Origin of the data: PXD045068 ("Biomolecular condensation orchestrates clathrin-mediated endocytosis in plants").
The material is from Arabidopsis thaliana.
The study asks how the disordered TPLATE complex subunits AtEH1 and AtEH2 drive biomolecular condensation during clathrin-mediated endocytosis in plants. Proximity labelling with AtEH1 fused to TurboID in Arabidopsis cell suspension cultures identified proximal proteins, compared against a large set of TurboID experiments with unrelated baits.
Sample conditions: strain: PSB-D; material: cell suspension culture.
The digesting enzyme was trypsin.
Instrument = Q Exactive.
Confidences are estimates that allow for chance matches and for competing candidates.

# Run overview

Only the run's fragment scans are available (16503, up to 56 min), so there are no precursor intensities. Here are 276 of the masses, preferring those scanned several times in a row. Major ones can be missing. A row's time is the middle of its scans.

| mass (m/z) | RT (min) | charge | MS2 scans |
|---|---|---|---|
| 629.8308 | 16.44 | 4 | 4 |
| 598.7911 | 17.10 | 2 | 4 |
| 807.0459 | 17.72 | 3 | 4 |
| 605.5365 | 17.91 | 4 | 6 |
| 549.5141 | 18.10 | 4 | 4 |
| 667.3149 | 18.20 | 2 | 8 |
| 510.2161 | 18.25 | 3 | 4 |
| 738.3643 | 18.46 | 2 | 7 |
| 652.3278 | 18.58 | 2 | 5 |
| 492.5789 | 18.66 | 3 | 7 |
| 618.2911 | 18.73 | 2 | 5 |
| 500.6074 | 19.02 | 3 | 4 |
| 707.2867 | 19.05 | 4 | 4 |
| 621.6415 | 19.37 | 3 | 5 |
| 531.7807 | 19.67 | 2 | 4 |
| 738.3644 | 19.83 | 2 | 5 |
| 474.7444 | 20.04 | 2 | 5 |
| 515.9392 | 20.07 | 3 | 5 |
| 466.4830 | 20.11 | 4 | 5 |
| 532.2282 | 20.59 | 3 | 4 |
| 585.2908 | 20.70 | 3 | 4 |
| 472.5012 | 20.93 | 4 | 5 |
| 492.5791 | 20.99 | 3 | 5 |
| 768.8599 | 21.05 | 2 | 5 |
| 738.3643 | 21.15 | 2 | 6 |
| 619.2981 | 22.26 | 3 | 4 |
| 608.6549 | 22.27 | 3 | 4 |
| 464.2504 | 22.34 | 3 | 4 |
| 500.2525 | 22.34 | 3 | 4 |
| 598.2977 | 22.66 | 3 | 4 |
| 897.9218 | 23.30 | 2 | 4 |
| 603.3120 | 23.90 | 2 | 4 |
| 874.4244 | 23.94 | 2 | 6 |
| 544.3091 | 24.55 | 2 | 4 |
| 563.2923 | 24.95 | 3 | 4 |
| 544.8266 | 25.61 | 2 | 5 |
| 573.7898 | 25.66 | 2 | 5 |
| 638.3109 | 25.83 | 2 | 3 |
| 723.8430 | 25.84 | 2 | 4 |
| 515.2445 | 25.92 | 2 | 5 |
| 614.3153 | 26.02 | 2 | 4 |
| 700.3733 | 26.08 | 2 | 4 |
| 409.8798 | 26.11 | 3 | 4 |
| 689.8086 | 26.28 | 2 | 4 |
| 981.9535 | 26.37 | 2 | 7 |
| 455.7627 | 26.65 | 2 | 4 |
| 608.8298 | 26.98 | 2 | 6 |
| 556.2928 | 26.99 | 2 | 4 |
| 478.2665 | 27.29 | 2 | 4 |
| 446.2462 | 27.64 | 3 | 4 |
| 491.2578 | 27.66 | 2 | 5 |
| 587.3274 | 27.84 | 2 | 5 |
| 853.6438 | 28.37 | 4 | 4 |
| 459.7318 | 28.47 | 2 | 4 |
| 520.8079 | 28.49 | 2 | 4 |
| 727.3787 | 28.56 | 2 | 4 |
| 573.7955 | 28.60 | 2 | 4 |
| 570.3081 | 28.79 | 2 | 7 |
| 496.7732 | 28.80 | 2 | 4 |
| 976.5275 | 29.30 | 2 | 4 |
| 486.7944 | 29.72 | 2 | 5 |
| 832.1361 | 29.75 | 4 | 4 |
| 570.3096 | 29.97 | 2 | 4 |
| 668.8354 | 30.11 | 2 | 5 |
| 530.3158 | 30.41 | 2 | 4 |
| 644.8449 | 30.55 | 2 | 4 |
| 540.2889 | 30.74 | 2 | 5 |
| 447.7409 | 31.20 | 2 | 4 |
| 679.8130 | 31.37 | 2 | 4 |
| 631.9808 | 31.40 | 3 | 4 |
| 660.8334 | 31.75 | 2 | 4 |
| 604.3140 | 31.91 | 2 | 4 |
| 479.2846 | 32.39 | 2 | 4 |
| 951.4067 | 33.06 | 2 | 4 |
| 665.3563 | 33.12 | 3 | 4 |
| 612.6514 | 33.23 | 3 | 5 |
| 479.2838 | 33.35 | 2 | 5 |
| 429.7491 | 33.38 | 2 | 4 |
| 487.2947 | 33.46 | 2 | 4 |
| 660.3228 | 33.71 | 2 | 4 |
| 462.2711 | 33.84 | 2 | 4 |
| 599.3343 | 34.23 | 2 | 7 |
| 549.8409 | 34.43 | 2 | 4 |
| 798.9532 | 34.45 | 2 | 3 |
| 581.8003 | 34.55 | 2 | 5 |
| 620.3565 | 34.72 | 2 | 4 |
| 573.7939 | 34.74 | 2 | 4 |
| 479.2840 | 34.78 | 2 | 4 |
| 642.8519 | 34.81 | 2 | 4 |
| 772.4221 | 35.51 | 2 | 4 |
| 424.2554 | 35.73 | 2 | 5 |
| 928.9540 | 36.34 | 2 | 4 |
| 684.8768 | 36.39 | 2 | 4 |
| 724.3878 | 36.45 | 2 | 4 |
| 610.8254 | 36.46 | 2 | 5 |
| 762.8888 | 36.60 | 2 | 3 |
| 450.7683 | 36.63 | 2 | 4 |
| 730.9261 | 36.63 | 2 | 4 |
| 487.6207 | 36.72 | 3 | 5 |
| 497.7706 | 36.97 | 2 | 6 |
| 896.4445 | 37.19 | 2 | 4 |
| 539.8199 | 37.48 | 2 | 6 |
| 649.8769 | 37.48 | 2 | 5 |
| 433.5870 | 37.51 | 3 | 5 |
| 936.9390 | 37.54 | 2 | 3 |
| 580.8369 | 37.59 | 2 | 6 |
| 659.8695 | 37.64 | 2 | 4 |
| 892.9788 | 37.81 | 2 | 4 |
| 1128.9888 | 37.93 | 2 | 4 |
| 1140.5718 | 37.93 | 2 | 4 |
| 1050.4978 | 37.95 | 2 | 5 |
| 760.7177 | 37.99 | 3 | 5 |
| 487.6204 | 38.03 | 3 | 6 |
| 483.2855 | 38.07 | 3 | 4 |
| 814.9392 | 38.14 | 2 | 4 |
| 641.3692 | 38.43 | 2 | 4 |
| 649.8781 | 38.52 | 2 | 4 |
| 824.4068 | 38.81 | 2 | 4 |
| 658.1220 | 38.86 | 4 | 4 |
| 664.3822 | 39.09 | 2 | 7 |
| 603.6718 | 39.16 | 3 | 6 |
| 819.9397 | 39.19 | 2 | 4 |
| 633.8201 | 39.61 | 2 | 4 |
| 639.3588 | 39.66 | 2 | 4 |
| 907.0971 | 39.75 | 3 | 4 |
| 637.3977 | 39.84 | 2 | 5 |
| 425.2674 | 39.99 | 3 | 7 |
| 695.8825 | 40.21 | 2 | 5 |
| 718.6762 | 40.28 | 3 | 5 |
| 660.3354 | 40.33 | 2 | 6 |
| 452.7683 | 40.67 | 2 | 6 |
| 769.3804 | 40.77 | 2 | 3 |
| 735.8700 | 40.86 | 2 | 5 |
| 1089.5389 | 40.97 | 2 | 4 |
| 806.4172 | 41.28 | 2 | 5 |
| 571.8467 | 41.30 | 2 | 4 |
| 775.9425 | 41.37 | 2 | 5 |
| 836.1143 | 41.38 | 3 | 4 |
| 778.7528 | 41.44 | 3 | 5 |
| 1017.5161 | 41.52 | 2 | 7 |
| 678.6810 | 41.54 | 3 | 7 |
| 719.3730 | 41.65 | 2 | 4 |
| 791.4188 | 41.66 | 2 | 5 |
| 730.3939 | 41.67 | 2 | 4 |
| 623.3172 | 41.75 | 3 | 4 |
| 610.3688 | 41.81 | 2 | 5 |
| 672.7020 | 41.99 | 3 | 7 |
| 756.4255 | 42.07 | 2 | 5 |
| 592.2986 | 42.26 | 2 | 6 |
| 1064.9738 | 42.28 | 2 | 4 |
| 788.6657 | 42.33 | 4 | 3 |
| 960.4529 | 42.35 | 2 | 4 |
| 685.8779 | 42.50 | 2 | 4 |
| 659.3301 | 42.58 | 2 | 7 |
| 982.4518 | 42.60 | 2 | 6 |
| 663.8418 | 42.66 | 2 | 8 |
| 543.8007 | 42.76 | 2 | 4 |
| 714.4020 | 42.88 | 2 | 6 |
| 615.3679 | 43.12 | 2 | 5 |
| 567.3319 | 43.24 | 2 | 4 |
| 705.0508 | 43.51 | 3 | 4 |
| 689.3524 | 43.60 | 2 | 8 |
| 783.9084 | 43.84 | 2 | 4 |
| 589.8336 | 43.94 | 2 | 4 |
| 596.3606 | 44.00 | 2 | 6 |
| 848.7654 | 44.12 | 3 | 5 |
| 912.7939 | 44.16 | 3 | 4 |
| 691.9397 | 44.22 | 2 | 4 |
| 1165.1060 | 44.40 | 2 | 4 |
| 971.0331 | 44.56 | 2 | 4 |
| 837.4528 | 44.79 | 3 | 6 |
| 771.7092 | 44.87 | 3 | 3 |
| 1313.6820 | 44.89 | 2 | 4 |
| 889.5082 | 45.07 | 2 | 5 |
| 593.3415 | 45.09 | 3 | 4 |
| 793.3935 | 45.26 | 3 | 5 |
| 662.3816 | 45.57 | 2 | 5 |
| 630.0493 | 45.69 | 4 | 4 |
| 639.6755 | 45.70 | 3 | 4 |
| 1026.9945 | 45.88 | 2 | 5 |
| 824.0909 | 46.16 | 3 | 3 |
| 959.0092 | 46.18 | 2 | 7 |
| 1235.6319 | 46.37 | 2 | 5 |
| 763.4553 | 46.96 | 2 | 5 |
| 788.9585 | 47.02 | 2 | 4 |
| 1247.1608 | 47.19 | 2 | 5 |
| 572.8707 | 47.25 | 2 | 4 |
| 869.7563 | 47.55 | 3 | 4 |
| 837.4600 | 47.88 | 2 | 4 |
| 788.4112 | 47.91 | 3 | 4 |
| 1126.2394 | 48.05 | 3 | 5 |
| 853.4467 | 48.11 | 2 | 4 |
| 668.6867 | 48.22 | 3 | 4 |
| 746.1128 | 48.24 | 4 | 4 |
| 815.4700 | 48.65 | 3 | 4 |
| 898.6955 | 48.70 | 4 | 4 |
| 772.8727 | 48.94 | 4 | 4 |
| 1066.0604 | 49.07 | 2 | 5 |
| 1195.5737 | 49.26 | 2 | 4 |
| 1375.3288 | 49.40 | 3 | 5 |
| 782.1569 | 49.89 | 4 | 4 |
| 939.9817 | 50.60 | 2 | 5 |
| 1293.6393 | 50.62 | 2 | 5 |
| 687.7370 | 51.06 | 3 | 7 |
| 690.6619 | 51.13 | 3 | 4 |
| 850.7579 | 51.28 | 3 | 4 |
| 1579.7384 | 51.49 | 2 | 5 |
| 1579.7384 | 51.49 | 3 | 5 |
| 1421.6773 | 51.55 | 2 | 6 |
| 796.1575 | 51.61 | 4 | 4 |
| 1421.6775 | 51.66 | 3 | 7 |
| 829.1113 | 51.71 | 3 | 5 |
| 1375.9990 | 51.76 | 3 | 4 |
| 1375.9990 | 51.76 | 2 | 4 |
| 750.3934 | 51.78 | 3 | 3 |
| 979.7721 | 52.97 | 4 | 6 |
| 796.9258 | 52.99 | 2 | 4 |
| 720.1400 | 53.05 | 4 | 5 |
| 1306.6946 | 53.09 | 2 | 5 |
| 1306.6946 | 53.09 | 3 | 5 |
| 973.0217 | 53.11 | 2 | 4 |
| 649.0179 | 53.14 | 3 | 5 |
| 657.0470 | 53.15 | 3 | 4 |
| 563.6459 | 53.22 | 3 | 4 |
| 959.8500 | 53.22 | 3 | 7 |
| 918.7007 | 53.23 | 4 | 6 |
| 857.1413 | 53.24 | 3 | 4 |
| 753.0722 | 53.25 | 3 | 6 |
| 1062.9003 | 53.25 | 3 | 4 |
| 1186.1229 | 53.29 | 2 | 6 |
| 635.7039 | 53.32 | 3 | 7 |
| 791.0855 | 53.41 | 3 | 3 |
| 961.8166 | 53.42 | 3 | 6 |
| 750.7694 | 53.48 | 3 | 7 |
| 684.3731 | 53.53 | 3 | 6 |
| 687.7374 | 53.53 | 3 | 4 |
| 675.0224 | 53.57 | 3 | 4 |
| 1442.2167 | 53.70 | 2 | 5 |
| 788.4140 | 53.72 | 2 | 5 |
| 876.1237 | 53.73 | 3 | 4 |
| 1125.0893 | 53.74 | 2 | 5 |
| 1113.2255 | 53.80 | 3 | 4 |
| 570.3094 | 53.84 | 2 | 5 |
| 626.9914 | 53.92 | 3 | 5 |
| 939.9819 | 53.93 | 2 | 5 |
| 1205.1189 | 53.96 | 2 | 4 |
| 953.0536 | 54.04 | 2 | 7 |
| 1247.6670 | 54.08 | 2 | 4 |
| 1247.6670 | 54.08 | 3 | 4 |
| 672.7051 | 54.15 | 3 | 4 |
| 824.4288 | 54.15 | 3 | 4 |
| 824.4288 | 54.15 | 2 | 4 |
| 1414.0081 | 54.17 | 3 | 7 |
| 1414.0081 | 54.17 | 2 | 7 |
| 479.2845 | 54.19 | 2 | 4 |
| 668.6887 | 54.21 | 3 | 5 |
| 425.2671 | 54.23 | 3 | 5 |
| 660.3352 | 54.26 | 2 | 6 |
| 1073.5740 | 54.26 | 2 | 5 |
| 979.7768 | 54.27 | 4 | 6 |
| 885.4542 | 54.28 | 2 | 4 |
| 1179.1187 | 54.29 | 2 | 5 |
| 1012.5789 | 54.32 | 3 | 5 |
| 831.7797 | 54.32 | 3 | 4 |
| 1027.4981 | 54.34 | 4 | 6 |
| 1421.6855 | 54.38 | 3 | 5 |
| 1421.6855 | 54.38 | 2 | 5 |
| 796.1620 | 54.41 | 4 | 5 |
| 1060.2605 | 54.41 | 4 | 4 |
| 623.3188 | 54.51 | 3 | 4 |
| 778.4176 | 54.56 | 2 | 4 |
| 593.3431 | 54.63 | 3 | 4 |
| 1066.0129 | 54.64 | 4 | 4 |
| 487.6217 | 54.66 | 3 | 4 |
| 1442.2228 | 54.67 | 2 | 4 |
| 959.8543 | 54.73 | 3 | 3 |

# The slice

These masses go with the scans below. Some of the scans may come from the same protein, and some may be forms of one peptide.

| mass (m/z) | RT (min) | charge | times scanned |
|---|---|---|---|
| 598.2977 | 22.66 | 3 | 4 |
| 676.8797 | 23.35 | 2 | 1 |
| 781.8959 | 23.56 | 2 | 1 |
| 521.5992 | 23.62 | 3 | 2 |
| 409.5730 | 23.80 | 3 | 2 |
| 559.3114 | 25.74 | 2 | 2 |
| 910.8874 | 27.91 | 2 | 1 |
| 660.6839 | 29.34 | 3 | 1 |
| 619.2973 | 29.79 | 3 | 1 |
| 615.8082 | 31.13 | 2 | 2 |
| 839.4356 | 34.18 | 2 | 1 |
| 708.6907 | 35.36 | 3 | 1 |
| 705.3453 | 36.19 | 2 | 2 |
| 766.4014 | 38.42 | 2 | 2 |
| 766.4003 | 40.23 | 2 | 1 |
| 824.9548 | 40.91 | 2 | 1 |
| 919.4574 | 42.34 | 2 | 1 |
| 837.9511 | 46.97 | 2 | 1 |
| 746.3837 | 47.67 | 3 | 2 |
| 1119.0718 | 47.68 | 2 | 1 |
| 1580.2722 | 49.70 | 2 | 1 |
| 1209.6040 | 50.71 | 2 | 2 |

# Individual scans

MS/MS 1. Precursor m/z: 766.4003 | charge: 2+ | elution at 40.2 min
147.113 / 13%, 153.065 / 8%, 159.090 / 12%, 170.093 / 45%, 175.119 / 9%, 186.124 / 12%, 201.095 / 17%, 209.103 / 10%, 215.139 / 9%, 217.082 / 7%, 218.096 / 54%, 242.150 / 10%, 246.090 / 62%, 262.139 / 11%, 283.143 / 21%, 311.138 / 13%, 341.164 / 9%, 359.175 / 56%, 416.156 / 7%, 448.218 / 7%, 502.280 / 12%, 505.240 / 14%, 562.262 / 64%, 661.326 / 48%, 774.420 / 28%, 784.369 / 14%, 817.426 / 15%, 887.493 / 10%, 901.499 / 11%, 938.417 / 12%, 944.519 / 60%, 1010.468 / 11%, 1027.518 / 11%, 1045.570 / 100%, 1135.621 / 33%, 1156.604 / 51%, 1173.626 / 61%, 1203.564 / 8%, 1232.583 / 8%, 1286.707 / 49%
Putative peptide: NMLQTGLIVGGWDK (near certain)
Source protein: Proteasome subunit beta type-6 (PBA1, Q8LD27)
Fragment assignments: y1 at 147.11, y2 at 262.14, y3 at 448.22, y4 at 505.24, y5 at 562.26, y6 at 661.33, y7 at 774.42, y8 at 887.49, y9 at 944.52, y10 at 1045.57, y11 at 1173.63, y12 at 1286.71, b2 at 246.09, b3 at 359.18, y11-NH3 at 1156.60, b3-H2O at 341.16, a2 at 218.10, int(LQ) at 242.15, int(GGWD) at 416.16, imm. W at 159.09

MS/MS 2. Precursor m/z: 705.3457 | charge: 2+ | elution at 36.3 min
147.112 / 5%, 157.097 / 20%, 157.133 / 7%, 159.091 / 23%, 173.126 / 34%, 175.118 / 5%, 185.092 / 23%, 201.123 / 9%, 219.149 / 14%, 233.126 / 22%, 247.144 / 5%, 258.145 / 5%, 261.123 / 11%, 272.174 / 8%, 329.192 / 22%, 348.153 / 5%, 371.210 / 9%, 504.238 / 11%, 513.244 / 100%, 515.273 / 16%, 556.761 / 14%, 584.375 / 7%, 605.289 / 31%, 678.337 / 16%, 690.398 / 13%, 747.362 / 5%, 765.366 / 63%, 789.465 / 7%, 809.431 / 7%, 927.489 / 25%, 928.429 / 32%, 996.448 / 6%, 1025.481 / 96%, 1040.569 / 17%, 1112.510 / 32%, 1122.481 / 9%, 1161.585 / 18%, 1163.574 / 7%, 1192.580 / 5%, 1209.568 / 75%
Putative peptide: SIPSPYSYWPGR (near certain)
Source protein: Protein ESSENTIAL FOR POTEXVIRUS ACCUMULATION 1 (EXA1, Q9FMM3)
Fragment assignments: y1 at 175.12, y3 at 329.19, y4 at 515.27, y5 at 678.34, y6 at 765.37, y7 at 928.43, y8 at 1025.48, y8 2+ at 513.24, y9 at 1112.51, y9 2+ at 556.76, y10 at 1209.57, y10 2+ at 605.29, b2 at 201.12, y6-H2O at 747.36, y8-H2O 2+ at 504.24, a2 at 173.13, int(PS-CO) at 157.10, int(PS) at 185.09, int(PY-CO) at 233.13, int(PY) at 261.12, int(SPY) at 348.15, imm. W at 159.09
Probably co-isolated: ALWLNDNPVLQK, charge 2, m/z 705.89; its peaks: y1 at 147.11, b3 at 371.21, y5 at 584.38, y8 at 927.49, y9 at 1040.57

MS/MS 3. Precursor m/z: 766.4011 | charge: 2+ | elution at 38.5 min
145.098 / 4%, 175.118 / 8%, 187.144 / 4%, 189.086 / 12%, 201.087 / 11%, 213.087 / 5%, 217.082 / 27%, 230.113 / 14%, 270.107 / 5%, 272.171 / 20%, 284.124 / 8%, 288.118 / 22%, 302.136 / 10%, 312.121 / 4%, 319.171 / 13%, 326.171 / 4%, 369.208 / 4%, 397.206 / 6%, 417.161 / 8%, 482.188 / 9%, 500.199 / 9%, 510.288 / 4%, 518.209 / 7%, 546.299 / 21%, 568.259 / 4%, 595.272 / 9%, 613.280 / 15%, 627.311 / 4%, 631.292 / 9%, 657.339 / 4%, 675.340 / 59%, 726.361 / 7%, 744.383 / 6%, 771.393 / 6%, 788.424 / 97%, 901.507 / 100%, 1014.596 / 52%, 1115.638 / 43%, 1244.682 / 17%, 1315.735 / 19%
Putative peptide: SEAETLLIENLGSR (near certain)
Source protein: Protein ESSENTIAL FOR POTEXVIRUS ACCUMULATION 1 (EXA1, Q9FMM3)
Fragment assignments: y1 at 175.12, y3 at 319.17, y5 at 546.30, y6 at 675.34, y7 at 788.42, y8 at 901.51, y9 at 1014.60, y10 at 1115.64, y11 at 1244.68, b2 at 217.08, b3 at 288.12, b4 at 417.16, b5 at 518.21, b6 at 631.29, b7 at 744.38, y7-NH3 at 771.39, b3-H2O at 270.11, b5-H2O at 500.20, b6-H2O at 613.28, b7-H2O at 726.36, a2 at 189.09, int(EA) at 201.09, int(AET-H2O) at 284.12, int(AET) at 302.14

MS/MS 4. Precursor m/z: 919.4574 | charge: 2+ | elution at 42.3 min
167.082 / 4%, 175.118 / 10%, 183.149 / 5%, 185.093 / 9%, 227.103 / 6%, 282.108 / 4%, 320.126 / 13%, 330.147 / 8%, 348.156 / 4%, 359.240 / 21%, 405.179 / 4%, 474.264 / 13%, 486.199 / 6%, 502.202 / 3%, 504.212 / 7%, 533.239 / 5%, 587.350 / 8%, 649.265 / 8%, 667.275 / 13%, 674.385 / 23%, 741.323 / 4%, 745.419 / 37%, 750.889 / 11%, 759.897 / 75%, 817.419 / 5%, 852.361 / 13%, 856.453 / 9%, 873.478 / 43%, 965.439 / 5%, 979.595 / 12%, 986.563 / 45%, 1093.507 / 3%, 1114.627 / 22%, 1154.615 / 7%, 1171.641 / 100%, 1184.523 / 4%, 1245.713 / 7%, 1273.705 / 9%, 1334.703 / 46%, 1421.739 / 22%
Putative peptide: FGDPSYGQLQASLDALR (near certain)
Source protein: Protein ESSENTIAL FOR POTEXVIRUS ACCUMULATION 1 (EXA1, Q9FMM3)
Fragment assignments: y1 at 175.12, y3 at 359.24, y4 at 474.26, y5 at 587.35, y6 at 674.39, y7 at 745.42, y8 at 873.48, y9 at 986.56, y10 at 1114.63, y11 at 1171.64, y12 at 1334.70, y13 at 1421.74, y14 2+ at 759.90, y15 2+ at 817.42, b3 at 320.13, b5 at 504.21, b6 at 667.28, b8 at 852.36, b9 at 965.44, b10 at 1093.51, y8-NH3 at 856.45, y11-NH3 at 1154.62, y14-H2O 2+ at 750.89, b5-H2O at 486.20, b6-H2O at 649.27, int(PS-H2O) at 167.08, int(PS) at 185.09, int(PSY-H2O) at 330.15, int(PSY) at 348.16, int(PSYG) at 405.18, int(PSYGQ) at 533.24

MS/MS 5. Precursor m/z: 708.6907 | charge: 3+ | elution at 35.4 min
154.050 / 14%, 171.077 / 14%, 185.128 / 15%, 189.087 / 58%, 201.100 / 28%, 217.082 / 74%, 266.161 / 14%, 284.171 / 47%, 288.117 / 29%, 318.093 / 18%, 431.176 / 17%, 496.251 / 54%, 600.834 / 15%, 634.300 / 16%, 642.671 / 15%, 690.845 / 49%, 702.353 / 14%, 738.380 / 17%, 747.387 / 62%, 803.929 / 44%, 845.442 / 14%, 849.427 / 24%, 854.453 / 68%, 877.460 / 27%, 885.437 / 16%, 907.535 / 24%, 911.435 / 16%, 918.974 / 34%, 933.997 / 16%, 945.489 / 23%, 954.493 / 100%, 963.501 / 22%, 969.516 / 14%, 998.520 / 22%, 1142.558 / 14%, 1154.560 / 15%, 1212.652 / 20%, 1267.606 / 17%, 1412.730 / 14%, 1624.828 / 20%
Compared with scan 3, this peptide measures about 592.26 Da heavier. The peaks in common include scan 3's b2 and b3. Moved by the same mass: scan 3's y3 to 911.44 (y8 here), y6 to 1267.61 (y11 here).
Putative peptide: SEAETLLIENLGSRDPDHK (near certain)
Source protein: Protein ESSENTIAL FOR POTEXVIRUS ACCUMULATION 1 (EXA1, Q9FMM3)
Fragment assignments: y2 at 284.17, y4 at 496.25, y8 at 911.44, y11 at 1267.61, y11 2+ at 634.30, y12 2+ at 690.85, y13 2+ at 747.39, y14 2+ at 803.93, y15 2+ at 854.45, y16 2+ at 918.97, y17 2+ at 954.49, b2 at 217.08, b3 at 288.12, y2-H2O at 266.16, y13-H2O 2+ at 738.38, y15-H2O 2+ at 845.44, y17-H2O 2+ at 945.49, a2 at 189.09, int(EAET) at 431.18

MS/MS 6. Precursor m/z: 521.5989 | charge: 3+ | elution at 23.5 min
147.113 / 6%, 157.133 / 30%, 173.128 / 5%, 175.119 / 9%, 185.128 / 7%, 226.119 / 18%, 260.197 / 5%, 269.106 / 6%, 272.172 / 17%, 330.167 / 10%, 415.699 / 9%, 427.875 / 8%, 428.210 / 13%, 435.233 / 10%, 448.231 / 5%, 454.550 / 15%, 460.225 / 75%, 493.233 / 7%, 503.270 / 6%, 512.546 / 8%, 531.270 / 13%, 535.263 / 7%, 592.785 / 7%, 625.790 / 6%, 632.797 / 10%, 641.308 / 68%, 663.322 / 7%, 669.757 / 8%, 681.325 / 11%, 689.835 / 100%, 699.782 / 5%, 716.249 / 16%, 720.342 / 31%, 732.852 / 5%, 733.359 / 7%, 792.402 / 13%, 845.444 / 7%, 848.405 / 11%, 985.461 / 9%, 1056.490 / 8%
Putative peptide: AIPPQAHQGGASWSR (near certain)
Source protein: Protein ESSENTIAL FOR POTEXVIRUS ACCUMULATION 1 (EXA1, Q9FMM3)
Fragment assignments: y1 at 175.12, y3 at 448.23, y4 at 535.26, y6 at 663.32, y7 at 720.34, y8 at 848.41, y9 at 985.46, y9 2+ at 493.23, y10 at 1056.49, y11 2+ at 592.79, y12 2+ at 641.31, y12 3+ at 427.88, y13 2+ at 689.84, y13 3+ at 460.23, b2 at 185.13, y8-H2O 2+ at 415.70, y12-NH3 2+ at 632.80, y13-NH3 2+ at 681.33, a2 at 157.13, int(PQ) at 226.12, int(PPQAH) at 531.27

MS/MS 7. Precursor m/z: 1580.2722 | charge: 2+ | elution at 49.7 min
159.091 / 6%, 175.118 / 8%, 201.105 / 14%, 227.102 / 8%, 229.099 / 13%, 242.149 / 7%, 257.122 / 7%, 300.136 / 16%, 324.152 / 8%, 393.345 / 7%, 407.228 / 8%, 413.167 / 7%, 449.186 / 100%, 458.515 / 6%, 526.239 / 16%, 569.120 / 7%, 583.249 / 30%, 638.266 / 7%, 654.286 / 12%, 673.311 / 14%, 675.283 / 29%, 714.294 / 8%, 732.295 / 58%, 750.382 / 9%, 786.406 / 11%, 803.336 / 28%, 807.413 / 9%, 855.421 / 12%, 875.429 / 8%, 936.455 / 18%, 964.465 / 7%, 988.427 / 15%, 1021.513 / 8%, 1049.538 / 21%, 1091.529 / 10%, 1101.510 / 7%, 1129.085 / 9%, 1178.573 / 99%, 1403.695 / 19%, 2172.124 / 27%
Putative peptide: LQLWHEELEPQNSLLDILNAAGPEPMAM (very likely)
Source protein: Proteasome subunit beta type-6 (PBA1, Q8LD27)
Fragment assignments: y4 at 449.19, y6 at 675.28, y7 at 732.30, y8 at 803.34, y10 at 988.43, y11 at 1101.51, b2 at 242.15, b6 at 807.41, b7 at 936.46, b8 at 1049.54, b9 at 1178.57, b11 at 1403.70, b18 at 2172.12, y7-H2O at 714.29, b16-H2O 2+ at 964.47, b17-NH3 2+ at 1021.51, int(PM-CO) at 201.11, int(EP) at 227.10, int(PM) at 229.10, int(NAA) at 257.12, int(PMA) at 300.14, int(PEP) at 324.15, imm. W at 159.09

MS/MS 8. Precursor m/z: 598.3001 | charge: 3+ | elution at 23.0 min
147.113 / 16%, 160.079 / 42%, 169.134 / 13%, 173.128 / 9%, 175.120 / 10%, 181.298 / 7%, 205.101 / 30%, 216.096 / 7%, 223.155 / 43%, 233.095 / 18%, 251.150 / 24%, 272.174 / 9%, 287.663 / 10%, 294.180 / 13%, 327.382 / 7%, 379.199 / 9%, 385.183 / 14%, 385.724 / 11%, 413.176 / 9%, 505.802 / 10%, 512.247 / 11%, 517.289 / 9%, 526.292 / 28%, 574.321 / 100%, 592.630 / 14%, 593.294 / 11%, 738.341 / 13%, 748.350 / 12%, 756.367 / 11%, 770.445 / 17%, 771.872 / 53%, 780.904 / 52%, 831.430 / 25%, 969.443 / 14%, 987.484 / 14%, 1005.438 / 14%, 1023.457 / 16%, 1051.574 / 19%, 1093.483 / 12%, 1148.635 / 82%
Putative peptide: MTTSSHPPPSPVPTTQK (very likely)
Source protein: Protein ESSENTIAL FOR POTEXVIRUS ACCUMULATION 1 (EXA1, Q9FMM3)
Fragment assignments: y1 at 147.11, y5 at 574.32, y5 2+ at 287.66, y7 at 770.45, y7 2+ at 385.72, y10 at 1051.57, y10 2+ at 526.29, y11 at 1148.64, y15 2+ at 780.90, y16 2+ at 831.43, b2 at 233.10, b10 at 1023.46, y10-H2O 2+ at 517.29, b10-H2O at 1005.44, a2 at 205.10, prec-NH3 3+ at 592.63, int(PVP) at 294.18, int(PPPS) at 379.20, int(TSSH) at 413.18

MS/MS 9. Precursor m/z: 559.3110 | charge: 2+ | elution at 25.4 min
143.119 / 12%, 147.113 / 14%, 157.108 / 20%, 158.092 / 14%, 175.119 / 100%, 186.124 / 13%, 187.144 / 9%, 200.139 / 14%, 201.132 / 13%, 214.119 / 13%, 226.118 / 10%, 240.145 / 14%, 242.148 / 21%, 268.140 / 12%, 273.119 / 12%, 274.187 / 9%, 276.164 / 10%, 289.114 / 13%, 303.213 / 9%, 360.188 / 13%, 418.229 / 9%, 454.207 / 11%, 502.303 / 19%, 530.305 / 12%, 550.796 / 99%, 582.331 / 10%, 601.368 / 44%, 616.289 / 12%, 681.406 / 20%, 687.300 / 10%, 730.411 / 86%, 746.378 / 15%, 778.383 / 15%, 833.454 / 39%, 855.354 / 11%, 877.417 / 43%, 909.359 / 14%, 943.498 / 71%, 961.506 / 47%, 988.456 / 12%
Putative peptide: RQPSLVFDR (near certain)
Source protein: Protein ESSENTIAL FOR POTEXVIRUS ACCUMULATION 1 (EXA1, Q9FMM3)
Fragment assignments: y1 at 175.12, y7 at 833.45, y8 at 961.51, b5 at 582.33, b6 at 681.41, b8 at 943.50, y1-H2O at 157.11, y1-NH3 at 158.09, y2-NH3 at 273.12, y6-NH3 2+ at 360.19, b2-NH3 at 268.14, prec-NH3 2+ at 550.80, int(QP) at 226.12

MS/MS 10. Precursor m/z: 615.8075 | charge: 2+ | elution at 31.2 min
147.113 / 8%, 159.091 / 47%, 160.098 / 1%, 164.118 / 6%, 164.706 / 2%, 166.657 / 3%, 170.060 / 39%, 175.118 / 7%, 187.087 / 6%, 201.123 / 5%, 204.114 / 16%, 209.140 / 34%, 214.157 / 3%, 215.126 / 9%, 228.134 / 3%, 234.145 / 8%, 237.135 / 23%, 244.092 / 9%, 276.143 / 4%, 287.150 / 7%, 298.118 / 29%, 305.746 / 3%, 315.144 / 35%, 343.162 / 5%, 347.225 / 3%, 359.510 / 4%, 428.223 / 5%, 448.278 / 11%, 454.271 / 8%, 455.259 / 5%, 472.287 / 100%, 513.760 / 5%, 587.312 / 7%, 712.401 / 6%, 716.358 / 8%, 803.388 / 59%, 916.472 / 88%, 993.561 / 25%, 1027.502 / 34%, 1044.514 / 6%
Putative peptide: WQISEDPSLR (near certain)
Source protein: Protein ESSENTIAL FOR POTEXVIRUS ACCUMULATION 1 (EXA1, Q9FMM3)
Fragment assignments: y1 at 175.12, y4 at 472.29, y5 at 587.31, y6 at 716.36, y7 at 803.39, y8 at 916.47, y9 at 1044.51, b2 at 315.14, b3 at 428.22, y4-H2O at 454.27, y4-NH3 at 455.26, y9-NH3 at 1027.50, y9-H2O 2+ at 513.76, b2-NH3 at 298.12, a2 at 287.15, int(IS) at 201.12, imm. W at 159.09

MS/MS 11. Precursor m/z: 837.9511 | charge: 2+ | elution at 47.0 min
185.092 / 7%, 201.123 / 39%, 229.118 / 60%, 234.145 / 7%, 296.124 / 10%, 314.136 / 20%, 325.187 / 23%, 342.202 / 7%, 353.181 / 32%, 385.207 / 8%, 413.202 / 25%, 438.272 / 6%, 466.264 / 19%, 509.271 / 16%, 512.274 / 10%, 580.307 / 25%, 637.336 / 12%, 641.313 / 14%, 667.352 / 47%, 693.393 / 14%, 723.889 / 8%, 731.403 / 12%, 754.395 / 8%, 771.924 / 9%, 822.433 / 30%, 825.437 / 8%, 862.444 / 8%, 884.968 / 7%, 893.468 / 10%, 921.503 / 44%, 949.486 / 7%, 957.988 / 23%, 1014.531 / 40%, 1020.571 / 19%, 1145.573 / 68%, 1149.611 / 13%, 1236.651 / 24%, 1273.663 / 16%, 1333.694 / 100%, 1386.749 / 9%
Putative peptide: DLLPSEVVEIAFQSK (near certain)
Source protein: Protein ESSENTIAL FOR POTEXVIRUS ACCUMULATION 1 (EXA1, Q9FMM3)
Fragment assignments: y2 at 234.15, y4 at 509.27, y5 at 580.31, y6 at 693.39, y7 at 822.43, y8 at 921.50, y9 at 1020.57, y10 at 1149.61, y11 at 1236.65, y12 at 1333.69, y12 2+ at 667.35, y13 2+ at 723.89, b2 at 229.12, b3 at 342.20, b7 at 754.40, y14-NH3 2+ at 771.92, a2 at 201.12, int(PS) at 185.09, int(PSE-H2O) at 296.12, int(PSE) at 314.14, int(PSEV) at 413.20, int(PSEVV) at 512.27, int(PSEVVE) at 641.31

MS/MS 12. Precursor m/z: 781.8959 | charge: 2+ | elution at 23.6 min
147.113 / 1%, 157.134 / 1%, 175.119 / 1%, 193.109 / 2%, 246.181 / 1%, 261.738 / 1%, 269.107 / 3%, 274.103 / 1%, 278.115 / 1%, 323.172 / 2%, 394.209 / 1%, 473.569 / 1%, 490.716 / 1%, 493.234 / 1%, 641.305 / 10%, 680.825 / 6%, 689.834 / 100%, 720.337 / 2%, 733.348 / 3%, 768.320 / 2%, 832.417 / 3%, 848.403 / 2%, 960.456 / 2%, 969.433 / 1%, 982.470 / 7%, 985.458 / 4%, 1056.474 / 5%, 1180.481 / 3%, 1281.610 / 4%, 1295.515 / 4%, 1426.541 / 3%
The same neutral mass as scan 6, in a different charge state and at about the same time. The peaks in common include that scan's y1, y7, y8, y9, y9 2+, y12 2+ and y13 2+.
Putative peptide: AIPPQAHQGGASWSR (very likely)
Source protein: Protein ESSENTIAL FOR POTEXVIRUS ACCUMULATION 1 (EXA1, Q9FMM3)
Fragment assignments: y1 at 175.12, y7 at 720.34, y8 at 848.40, y9 at 985.46, y9 2+ at 493.23, y12 at 1281.61, y12 2+ at 641.31, y13 2+ at 689.83, y13-H2O 2+ at 680.83, a2 at 157.13, int(PPQ) at 323.17, int(PPQA) at 394.21

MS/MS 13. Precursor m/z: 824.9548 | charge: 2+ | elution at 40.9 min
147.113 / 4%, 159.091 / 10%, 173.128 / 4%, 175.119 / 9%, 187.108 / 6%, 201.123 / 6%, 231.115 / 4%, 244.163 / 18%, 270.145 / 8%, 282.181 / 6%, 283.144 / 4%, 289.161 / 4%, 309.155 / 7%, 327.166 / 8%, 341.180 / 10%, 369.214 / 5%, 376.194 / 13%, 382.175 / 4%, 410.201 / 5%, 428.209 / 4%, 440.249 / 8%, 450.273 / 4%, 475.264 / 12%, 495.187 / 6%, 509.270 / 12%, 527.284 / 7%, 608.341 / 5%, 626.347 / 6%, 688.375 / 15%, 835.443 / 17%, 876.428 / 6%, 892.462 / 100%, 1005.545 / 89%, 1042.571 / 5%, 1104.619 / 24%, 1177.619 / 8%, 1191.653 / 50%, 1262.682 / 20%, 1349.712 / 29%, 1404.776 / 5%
Putative peptide: VSLSASVLGFNVVSNR (near certain)
Source protein: Protein ESSENTIAL FOR POTEXVIRUS ACCUMULATION 1 (EXA1, Q9FMM3)
Fragment assignments: y1 at 175.12, y2 at 289.16, y3 at 376.19, y4 at 475.26, y6 at 688.38, y7 at 835.44, y8 at 892.46, y9 at 1005.55, y10 at 1104.62, y11 at 1191.65, y12 at 1262.68, y13 at 1349.71, b2 at 187.11, b3-H2O at 282.18, b4-H2O at 369.21, b5-H2O at 440.25, b6-H2O at 527.28, b7-H2O at 626.35, int(SL-CO) at 173.13, int(SL) at 201.12

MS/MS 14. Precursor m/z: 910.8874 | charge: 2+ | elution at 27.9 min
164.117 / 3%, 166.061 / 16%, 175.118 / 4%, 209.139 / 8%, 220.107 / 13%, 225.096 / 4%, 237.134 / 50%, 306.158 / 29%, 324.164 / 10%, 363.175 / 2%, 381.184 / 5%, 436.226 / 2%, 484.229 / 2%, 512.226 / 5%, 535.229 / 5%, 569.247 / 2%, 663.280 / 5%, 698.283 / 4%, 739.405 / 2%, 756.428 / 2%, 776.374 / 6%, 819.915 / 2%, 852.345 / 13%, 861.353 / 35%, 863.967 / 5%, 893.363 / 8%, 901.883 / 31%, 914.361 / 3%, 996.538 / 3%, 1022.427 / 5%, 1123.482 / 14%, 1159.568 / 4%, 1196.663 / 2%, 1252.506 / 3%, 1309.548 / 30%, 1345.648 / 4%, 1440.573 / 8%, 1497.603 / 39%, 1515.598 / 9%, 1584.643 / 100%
Putative peptide: VHSGMGETDMLQNDMR (near certain)
Source protein: Protein ESSENTIAL FOR POTEXVIRUS ACCUMULATION 1 (EXA1, Q9FMM3)
Fragment assignments: y1 at 175.12, y2 at 306.16, y4 at 535.23, y5 at 663.28, y6 at 776.37, y8 at 1022.43, y9 at 1123.48, y10 at 1252.51, y11 at 1309.55, y12 at 1440.57, y13 at 1497.60, y14 at 1584.64, y15 2+ at 861.35, b2 at 237.13, b3 at 324.16, b4 at 381.18, b5 at 512.23, b6 at 569.25, b7 at 698.28, b9 at 914.36, b14 at 1515.60, y15-H2O 2+ at 852.35, b4-H2O at 363.18, a2 at 209.14, a5 at 484.23, prec-H2O 2+ at 901.88, int(HS) at 225.10

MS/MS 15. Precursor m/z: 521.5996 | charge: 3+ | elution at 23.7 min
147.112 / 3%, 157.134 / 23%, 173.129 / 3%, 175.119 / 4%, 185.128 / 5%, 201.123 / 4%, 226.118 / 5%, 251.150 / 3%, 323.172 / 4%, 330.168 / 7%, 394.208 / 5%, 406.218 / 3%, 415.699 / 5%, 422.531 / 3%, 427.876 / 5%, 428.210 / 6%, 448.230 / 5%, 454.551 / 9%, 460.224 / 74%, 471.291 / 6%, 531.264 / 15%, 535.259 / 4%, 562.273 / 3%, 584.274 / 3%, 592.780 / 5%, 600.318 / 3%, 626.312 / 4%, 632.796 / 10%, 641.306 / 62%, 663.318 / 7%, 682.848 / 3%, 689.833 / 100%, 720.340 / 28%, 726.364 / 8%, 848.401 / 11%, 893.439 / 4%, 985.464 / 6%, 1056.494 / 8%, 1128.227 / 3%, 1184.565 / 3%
The same neutral mass as scan 12, in a different charge state and at about the same time. The peaks in common include that scan's y1, y7, y8, y9, y12 2+ and y13 2+.
Putative peptide: AIPPQAHQGGASWSR (near certain)
Source protein: Protein ESSENTIAL FOR POTEXVIRUS ACCUMULATION 1 (EXA1, Q9FMM3)
Fragment assignments: y1 at 175.12, y3 at 448.23, y4 at 535.26, y6 at 663.32, y7 at 720.34, y8 at 848.40, y9 at 985.46, y10 at 1056.49, y11 at 1184.57, y11 2+ at 592.78, y12 2+ at 641.31, y12 3+ at 427.88, y13 2+ at 689.83, y13 3+ at 460.22, b2 at 185.13, y8-H2O 2+ at 415.70, y11-NH3 2+ at 584.27, y12-NH3 2+ at 632.80, a2 at 157.13, int(PQ) at 226.12, int(PPQ) at 323.17, int(PPQA) at 394.21, int(PPQAH) at 531.26, int(PQAHQ) at 562.27, y12 3+ isotope at 428.21

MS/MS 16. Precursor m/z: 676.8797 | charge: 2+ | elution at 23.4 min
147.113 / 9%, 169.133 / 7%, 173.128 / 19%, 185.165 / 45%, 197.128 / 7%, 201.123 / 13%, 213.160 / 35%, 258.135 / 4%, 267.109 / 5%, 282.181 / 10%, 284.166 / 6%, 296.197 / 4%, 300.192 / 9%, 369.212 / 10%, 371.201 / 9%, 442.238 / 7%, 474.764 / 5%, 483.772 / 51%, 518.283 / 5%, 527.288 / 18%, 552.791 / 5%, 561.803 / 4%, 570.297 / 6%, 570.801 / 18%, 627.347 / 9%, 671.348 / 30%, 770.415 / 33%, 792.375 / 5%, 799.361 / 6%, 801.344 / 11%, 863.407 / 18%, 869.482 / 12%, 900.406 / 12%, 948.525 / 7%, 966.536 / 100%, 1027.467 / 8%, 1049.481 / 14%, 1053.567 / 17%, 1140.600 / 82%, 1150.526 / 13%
Putative peptide: VLSSPVVTQASHK (near certain)
Source protein: Protein ESSENTIAL FOR POTEXVIRUS ACCUMULATION 1 (EXA1, Q9FMM3)
Fragment assignments: y1 at 147.11, y3 at 371.20, y4 at 442.24, y5 at 570.30, y6 at 671.35, y7 at 770.42, y8 at 869.48, y9 at 966.54, y9 2+ at 483.77, y10 at 1053.57, y10 2+ at 527.29, y11 at 1140.60, y11 2+ at 570.80, y12 2+ at 627.35, b2 at 213.16, b3 at 300.19, y9-H2O at 948.53, y9-H2O 2+ at 474.76, y10-H2O 2+ at 518.28, y11-H2O 2+ at 561.80, b3-H2O at 282.18, b4-H2O at 369.21, a2 at 185.17, int(PV-CO) at 169.13, int(LS-CO) at 173.13, int(PV) at 197.13, int(LS) at 201.12, int(PVV) at 296.20

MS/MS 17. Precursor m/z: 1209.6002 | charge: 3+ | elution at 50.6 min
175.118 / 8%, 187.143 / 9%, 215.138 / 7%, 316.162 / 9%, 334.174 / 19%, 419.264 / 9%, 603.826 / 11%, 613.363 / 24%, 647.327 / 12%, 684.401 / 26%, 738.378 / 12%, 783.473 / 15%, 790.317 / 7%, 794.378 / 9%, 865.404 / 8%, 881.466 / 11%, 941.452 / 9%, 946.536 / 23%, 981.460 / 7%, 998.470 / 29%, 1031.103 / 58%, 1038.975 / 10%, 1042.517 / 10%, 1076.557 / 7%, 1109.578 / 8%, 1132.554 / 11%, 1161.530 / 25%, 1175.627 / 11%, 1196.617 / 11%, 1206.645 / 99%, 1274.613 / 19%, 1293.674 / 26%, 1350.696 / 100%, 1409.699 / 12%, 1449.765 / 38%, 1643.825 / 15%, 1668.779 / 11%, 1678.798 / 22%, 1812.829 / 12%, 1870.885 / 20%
Putative peptide: IYGIPLGGTVVEQ(deam)PFAIGGSGSSYLYGFFDQAWK at M+1 (toss-up); or IYGIPLGGTVVEQPFAIGGSGSSYLYGFFDQAWK at M+2 (long shot)
Source protein: Proteasome subunit beta type-6 (PBA1, Q8LD27)
Fragment assignments (top candidate): y5 at 647.33, y6 at 794.38, y7 at 941.45, y8 at 998.47, y9 at 1161.53, y10 at 1274.61, y14 at 1668.78, y16 at 1812.83, b3 at 334.17, y8-NH3 at 981.46, b3-H2O at 316.16
Probably co-isolated: TIDFGLSMFFKPDDVFTDVVGSPYYVAPEVLR, charge 3, m/z 1208.94; its peaks: y1 at 175.12, b2 at 215.14, y5 at 613.36, y6 at 684.40, y7 at 783.47, b8 at 865.40, y8 at 946.54, y10 at 1206.65, y11 at 1293.67, y12 at 1350.70, y13 at 1449.77

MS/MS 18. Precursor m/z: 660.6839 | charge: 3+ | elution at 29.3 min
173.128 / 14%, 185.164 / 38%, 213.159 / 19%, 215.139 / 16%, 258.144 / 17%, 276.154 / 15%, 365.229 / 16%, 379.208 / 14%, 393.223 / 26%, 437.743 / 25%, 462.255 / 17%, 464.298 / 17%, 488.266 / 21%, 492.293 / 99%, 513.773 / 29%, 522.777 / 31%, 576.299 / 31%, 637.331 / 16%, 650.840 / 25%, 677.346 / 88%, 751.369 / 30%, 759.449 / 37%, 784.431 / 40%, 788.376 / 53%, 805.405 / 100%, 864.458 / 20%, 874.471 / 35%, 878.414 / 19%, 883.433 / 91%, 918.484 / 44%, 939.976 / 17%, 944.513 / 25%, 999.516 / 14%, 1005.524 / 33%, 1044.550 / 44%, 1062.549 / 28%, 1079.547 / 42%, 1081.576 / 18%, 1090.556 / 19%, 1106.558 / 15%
Putative peptide: IAAHVPAVDTSLQTNSVEK (near certain)
Source protein: Protein ESSENTIAL FOR POTEXVIRUS ACCUMULATION 1 (EXA1, Q9FMM3)
Fragment assignments: y2 at 276.15, y4 at 462.26, y5 at 576.30, y6 at 677.35, y7 at 805.41, y8 at 918.48, y9 at 1005.52, y10 at 1106.56, b4 at 393.22, b5 at 492.29, b8 at 759.45, b9 at 874.47, b9 2+ at 437.74, b10 2+ at 488.27, b11 at 1062.55, y2-H2O at 258.14, y7-NH3 at 788.38, b11-H2O at 1044.55, b11-H2O 2+ at 522.78, a4 at 365.23, a5 at 464.30, int(AAHV) at 379.21
Probably co-isolated: LENTLNYGLER, charge 2, m/z 661.34; its peaks: y5 at 637.33, y6 at 751.37, y7 at 864.46, y9 at 1079.55

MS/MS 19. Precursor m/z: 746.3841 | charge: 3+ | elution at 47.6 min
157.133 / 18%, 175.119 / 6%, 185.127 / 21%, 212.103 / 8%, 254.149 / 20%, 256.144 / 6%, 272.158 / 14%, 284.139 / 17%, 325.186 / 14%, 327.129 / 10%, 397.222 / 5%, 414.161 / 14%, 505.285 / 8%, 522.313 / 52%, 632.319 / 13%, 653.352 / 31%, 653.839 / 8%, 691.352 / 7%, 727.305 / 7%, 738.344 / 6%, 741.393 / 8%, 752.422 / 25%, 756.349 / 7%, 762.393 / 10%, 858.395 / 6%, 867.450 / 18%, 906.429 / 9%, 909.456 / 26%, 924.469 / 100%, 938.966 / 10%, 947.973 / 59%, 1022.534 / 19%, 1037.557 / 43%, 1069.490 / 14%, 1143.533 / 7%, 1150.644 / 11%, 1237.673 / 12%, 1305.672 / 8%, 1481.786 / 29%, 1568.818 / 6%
Putative peptide: LASAPNDSPFSLLGDVMPHLR (near certain)
Source protein: Protein ESSENTIAL FOR POTEXVIRUS ACCUMULATION 1 (EXA1, Q9FMM3)
Fragment assignments: y1 at 175.12, y4 at 522.31, y5 at 653.35, y6 at 752.42, y7 at 867.45, y8 at 924.47, y9 at 1037.56, y10 at 1150.64, y11 at 1237.67, y13 at 1481.79, y13 2+ at 741.39, y14 at 1568.82, y17 2+ at 947.97, b2 at 185.13, b3 at 272.16, b8 at 756.35, y4-NH3 at 505.29, y17-H2O 2+ at 938.97, b3-H2O at 254.15, b4-H2O at 325.19, b8-H2O at 738.34, b11-H2O at 1069.49, a2 at 157.13, int(PN) at 212.10, int(PND) at 327.13, int(PNDS) at 414.16
Probably co-isolated: AIPWIFAWTQTR, charge 2, m/z 745.40; its peaks: y5 at 691.35, y7 at 909.46, y8 at 1022.53, y10 at 1305.67

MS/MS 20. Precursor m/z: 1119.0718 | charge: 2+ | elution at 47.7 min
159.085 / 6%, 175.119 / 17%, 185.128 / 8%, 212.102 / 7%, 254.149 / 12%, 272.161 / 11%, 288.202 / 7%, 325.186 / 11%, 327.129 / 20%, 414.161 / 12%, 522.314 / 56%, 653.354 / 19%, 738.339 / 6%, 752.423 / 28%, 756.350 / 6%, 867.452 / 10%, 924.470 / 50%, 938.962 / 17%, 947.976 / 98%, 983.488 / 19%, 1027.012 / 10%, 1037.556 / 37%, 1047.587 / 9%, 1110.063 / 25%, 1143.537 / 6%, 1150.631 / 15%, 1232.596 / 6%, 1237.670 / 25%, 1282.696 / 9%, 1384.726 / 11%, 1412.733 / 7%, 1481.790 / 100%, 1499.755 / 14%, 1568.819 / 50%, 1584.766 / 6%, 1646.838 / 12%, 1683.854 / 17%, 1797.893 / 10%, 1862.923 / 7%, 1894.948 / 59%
Same neutral mass as scan 19, in a different charge state and at about the same time. The peaks in common include that scan's y7, y8, y9, y10, y11, y13, y14 and y17 2+.
Putative peptide: LASAPNDSPFSLLGDVMPHLR (near certain)
Source protein: Protein ESSENTIAL FOR POTEXVIRUS ACCUMULATION 1 (EXA1, Q9FMM3)
Fragment assignments: y1 at 175.12, y2 at 288.20, y4 at 522.31, y5 at 653.35, y6 at 752.42, y7 at 867.45, y8 at 924.47, y9 at 1037.56, y10 at 1150.63, y11 at 1237.67, y12 at 1384.73, y13 at 1481.79, y14 at 1568.82, y15 at 1683.85, y16 at 1797.89, y17 at 1894.95, y17 2+ at 947.98, y18 2+ at 983.49, y19 2+ at 1027.01, b2 at 185.13, b3 at 272.16, b8 at 756.35, y17-H2O 2+ at 938.96, b3-H2O at 254.15, b4-H2O at 325.19, b8-H2O at 738.34, prec-H2O 2+ at 1110.06, int(PN) at 212.10, int(PND) at 327.13, int(PNDS) at 414.16

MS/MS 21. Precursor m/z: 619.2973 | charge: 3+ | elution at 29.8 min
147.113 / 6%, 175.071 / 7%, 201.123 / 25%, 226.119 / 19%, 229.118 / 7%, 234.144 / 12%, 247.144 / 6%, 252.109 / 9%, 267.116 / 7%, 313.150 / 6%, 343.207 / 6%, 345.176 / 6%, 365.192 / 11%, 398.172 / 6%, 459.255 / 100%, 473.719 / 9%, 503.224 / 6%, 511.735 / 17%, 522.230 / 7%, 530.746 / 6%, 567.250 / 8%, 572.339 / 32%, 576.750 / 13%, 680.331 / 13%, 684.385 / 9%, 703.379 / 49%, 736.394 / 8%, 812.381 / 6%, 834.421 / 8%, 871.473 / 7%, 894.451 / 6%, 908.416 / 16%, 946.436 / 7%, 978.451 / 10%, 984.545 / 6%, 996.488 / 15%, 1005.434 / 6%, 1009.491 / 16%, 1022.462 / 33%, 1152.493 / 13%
Putative peptide: DSINHLGGNNMMLPQSK (near certain)
Source protein: Protein ESSENTIAL FOR POTEXVIRUS ACCUMULATION 1 (EXA1, Q9FMM3)
Fragment assignments: y1 at 147.11, y2 at 234.14, y4 at 459.26, y5 at 572.34, y6 at 703.38, y7 at 834.42, b5 at 567.25, b6 at 680.33, b9 at 908.42, b10 at 1022.46, b10 2+ at 511.74, y3-NH3 at 345.18, b10-NH3 at 1005.43, b10-NH3 2+ at 503.22, a2 at 175.07, int(SI) at 201.12, int(PQ) at 226.12, int(NH) at 252.11, int(PQS) at 313.15, int(INH) at 365.19

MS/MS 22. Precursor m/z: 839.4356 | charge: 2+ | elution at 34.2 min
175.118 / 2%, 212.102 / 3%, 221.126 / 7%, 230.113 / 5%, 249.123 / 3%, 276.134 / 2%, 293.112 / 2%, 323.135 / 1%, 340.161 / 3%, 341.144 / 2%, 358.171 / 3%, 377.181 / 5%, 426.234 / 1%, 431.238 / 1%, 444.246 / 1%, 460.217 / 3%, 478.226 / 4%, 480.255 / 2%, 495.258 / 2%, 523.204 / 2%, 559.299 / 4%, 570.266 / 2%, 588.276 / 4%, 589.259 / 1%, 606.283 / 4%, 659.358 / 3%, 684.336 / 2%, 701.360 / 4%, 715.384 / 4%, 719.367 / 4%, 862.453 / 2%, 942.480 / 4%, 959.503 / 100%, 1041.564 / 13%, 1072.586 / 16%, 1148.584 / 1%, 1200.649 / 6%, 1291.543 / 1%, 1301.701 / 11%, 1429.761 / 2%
Putative peptide: TFQTQIPFGVQQQR (near certain)
Source protein: Protein ESSENTIAL FOR POTEXVIRUS ACCUMULATION 1 (EXA1, Q9FMM3)
Fragment assignments: y1 at 175.12, y3 at 431.24, y4 at 559.30, y6 at 715.38, y7 at 862.45, y8 at 959.50, y8 2+ at 480.26, y9 at 1072.59, y10 at 1200.65, y11 at 1301.70, y12 at 1429.76, b2 at 249.12, b3 at 377.18, b4 at 478.23, b5 at 606.28, b6 at 719.37, y8-NH3 at 942.48, b4-H2O at 460.22, b5-H2O at 588.28, b5-NH3 at 589.26, b6-H2O at 701.36, a2 at 221.13, int(QT-H2O) at 212.10, int(QT) at 230.11, int(FQ) at 276.13, int(QTQ-H2O) at 340.16, int(QTQ) at 358.17

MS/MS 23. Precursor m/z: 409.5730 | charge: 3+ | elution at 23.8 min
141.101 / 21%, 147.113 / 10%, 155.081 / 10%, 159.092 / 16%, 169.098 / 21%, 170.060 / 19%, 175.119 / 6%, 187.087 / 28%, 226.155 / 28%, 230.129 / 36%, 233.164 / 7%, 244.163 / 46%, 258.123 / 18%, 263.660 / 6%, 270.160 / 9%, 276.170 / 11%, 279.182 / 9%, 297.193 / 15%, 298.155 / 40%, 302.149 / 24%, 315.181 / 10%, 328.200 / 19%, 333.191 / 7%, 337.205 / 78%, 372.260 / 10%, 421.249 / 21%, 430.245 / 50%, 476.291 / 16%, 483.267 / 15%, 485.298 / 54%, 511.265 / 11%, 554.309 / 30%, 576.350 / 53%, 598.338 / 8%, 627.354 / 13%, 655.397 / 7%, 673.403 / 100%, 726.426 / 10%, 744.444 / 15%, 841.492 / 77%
Putative peptide: AWKPAPGFKPK (near certain)
Source protein: Protein ESSENTIAL FOR POTEXVIRUS ACCUMULATION 1 (EXA1, Q9FMM3)
Fragment assignments: y1 at 147.11, y2 at 244.16, y3 at 372.26, y5 at 576.35, y6 at 673.40, y6 2+ at 337.21, y7 at 744.44, y8 at 841.49, y8 2+ at 421.25, y9 2+ at 485.30, b2 at 258.12, b4 at 483.27, b5 at 554.31, y2-H2O at 226.16, a2 at 230.13, int(PA-CO) at 141.10, int(PG) at 155.08, int(PA) at 169.10, int(FK) at 276.17, int(KPA) at 297.19, int(PGF) at 302.15, int(WK) at 315.18, int(GFK) at 333.19, int(PGFK) at 430.25, int(PAPGFK) at 598.34, imm. W at 159.09

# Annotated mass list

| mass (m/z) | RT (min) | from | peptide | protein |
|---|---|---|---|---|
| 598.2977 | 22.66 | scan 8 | MTTSSHPPPSPVPTTQK | EXA1 |
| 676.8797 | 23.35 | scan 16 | VLSSPVVTQASHK | EXA1 |
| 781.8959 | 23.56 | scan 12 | AIPPQAHQGGASWSR | EXA1 |
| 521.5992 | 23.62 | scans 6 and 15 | AIPPQAHQGGASWSR | EXA1 |
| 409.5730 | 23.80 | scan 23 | AWKPAPGFKPK | EXA1 |
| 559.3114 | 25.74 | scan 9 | RQPSLVFDR | EXA1 |
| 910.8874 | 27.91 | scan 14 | VHSGMGETDMLQNDMR | EXA1 |
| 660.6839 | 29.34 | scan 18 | IAAHVPAVDTSLQTNSVEK | EXA1 |
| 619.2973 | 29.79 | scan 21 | DSINHLGGNNMMLPQSK | EXA1 |
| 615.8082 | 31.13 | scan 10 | WQISEDPSLR | EXA1 |
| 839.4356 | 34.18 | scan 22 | TFQTQIPFGVQQQR | EXA1 |
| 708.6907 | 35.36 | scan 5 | SEAETLLIENLGSRDPDHK | EXA1 |
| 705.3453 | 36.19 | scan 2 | SIPSPYSYWPGR | EXA1 |
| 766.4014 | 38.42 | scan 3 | SEAETLLIENLGSR | EXA1 |
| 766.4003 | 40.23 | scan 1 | NMLQTGLIVGGWDK | PBA1 |
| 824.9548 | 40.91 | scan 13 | VSLSASVLGFNVVSNR | EXA1 |
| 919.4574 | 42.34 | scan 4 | FGDPSYGQLQASLDALR | EXA1 |
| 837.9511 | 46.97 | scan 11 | DLLPSEVVEIAFQSK | EXA1 |
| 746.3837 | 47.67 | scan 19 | LASAPNDSPFSLLGDVMPHLR | EXA1 |
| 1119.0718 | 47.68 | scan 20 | LASAPNDSPFSLLGDVMPHLR | EXA1 |
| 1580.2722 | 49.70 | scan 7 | LQLWHEELEPQNSLLDILNAAGPEPMAM | PBA1 |
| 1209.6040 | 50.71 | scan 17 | IYGIPLGGTVVEQ(deam)PFAIGGSGSSYLYGFFDQAWK at M+1 (uncertain) | PBA1 |

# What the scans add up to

- Scans 1, 7 and 17: 3 peptides of Proteasome subunit beta type-6 (PBA1, Q8LD27). These scans cover residues 104-117, 123-156 and 206-233 of its 233 residues.
- Scans 2, 3, 4, 5, 6, 8, 9, 10, 11, 12, 13, 14, 15, 16, 18, 19, 20, 21, 22 and 23: 17 peptides of Protein ESSENTIAL FOR POTEXVIRUS ACCUMULATION 1 (EXA1, Q9FMM3). These scans cover residues 493-509, 514-532, 584-604, 636-651, 716-727, 791-804, 912-928, 1200-1210, 1355-1373, 1440-1471, 1550-1562, 1606-1624, 1634-1648 and 1688-1703 of its 1714 residues.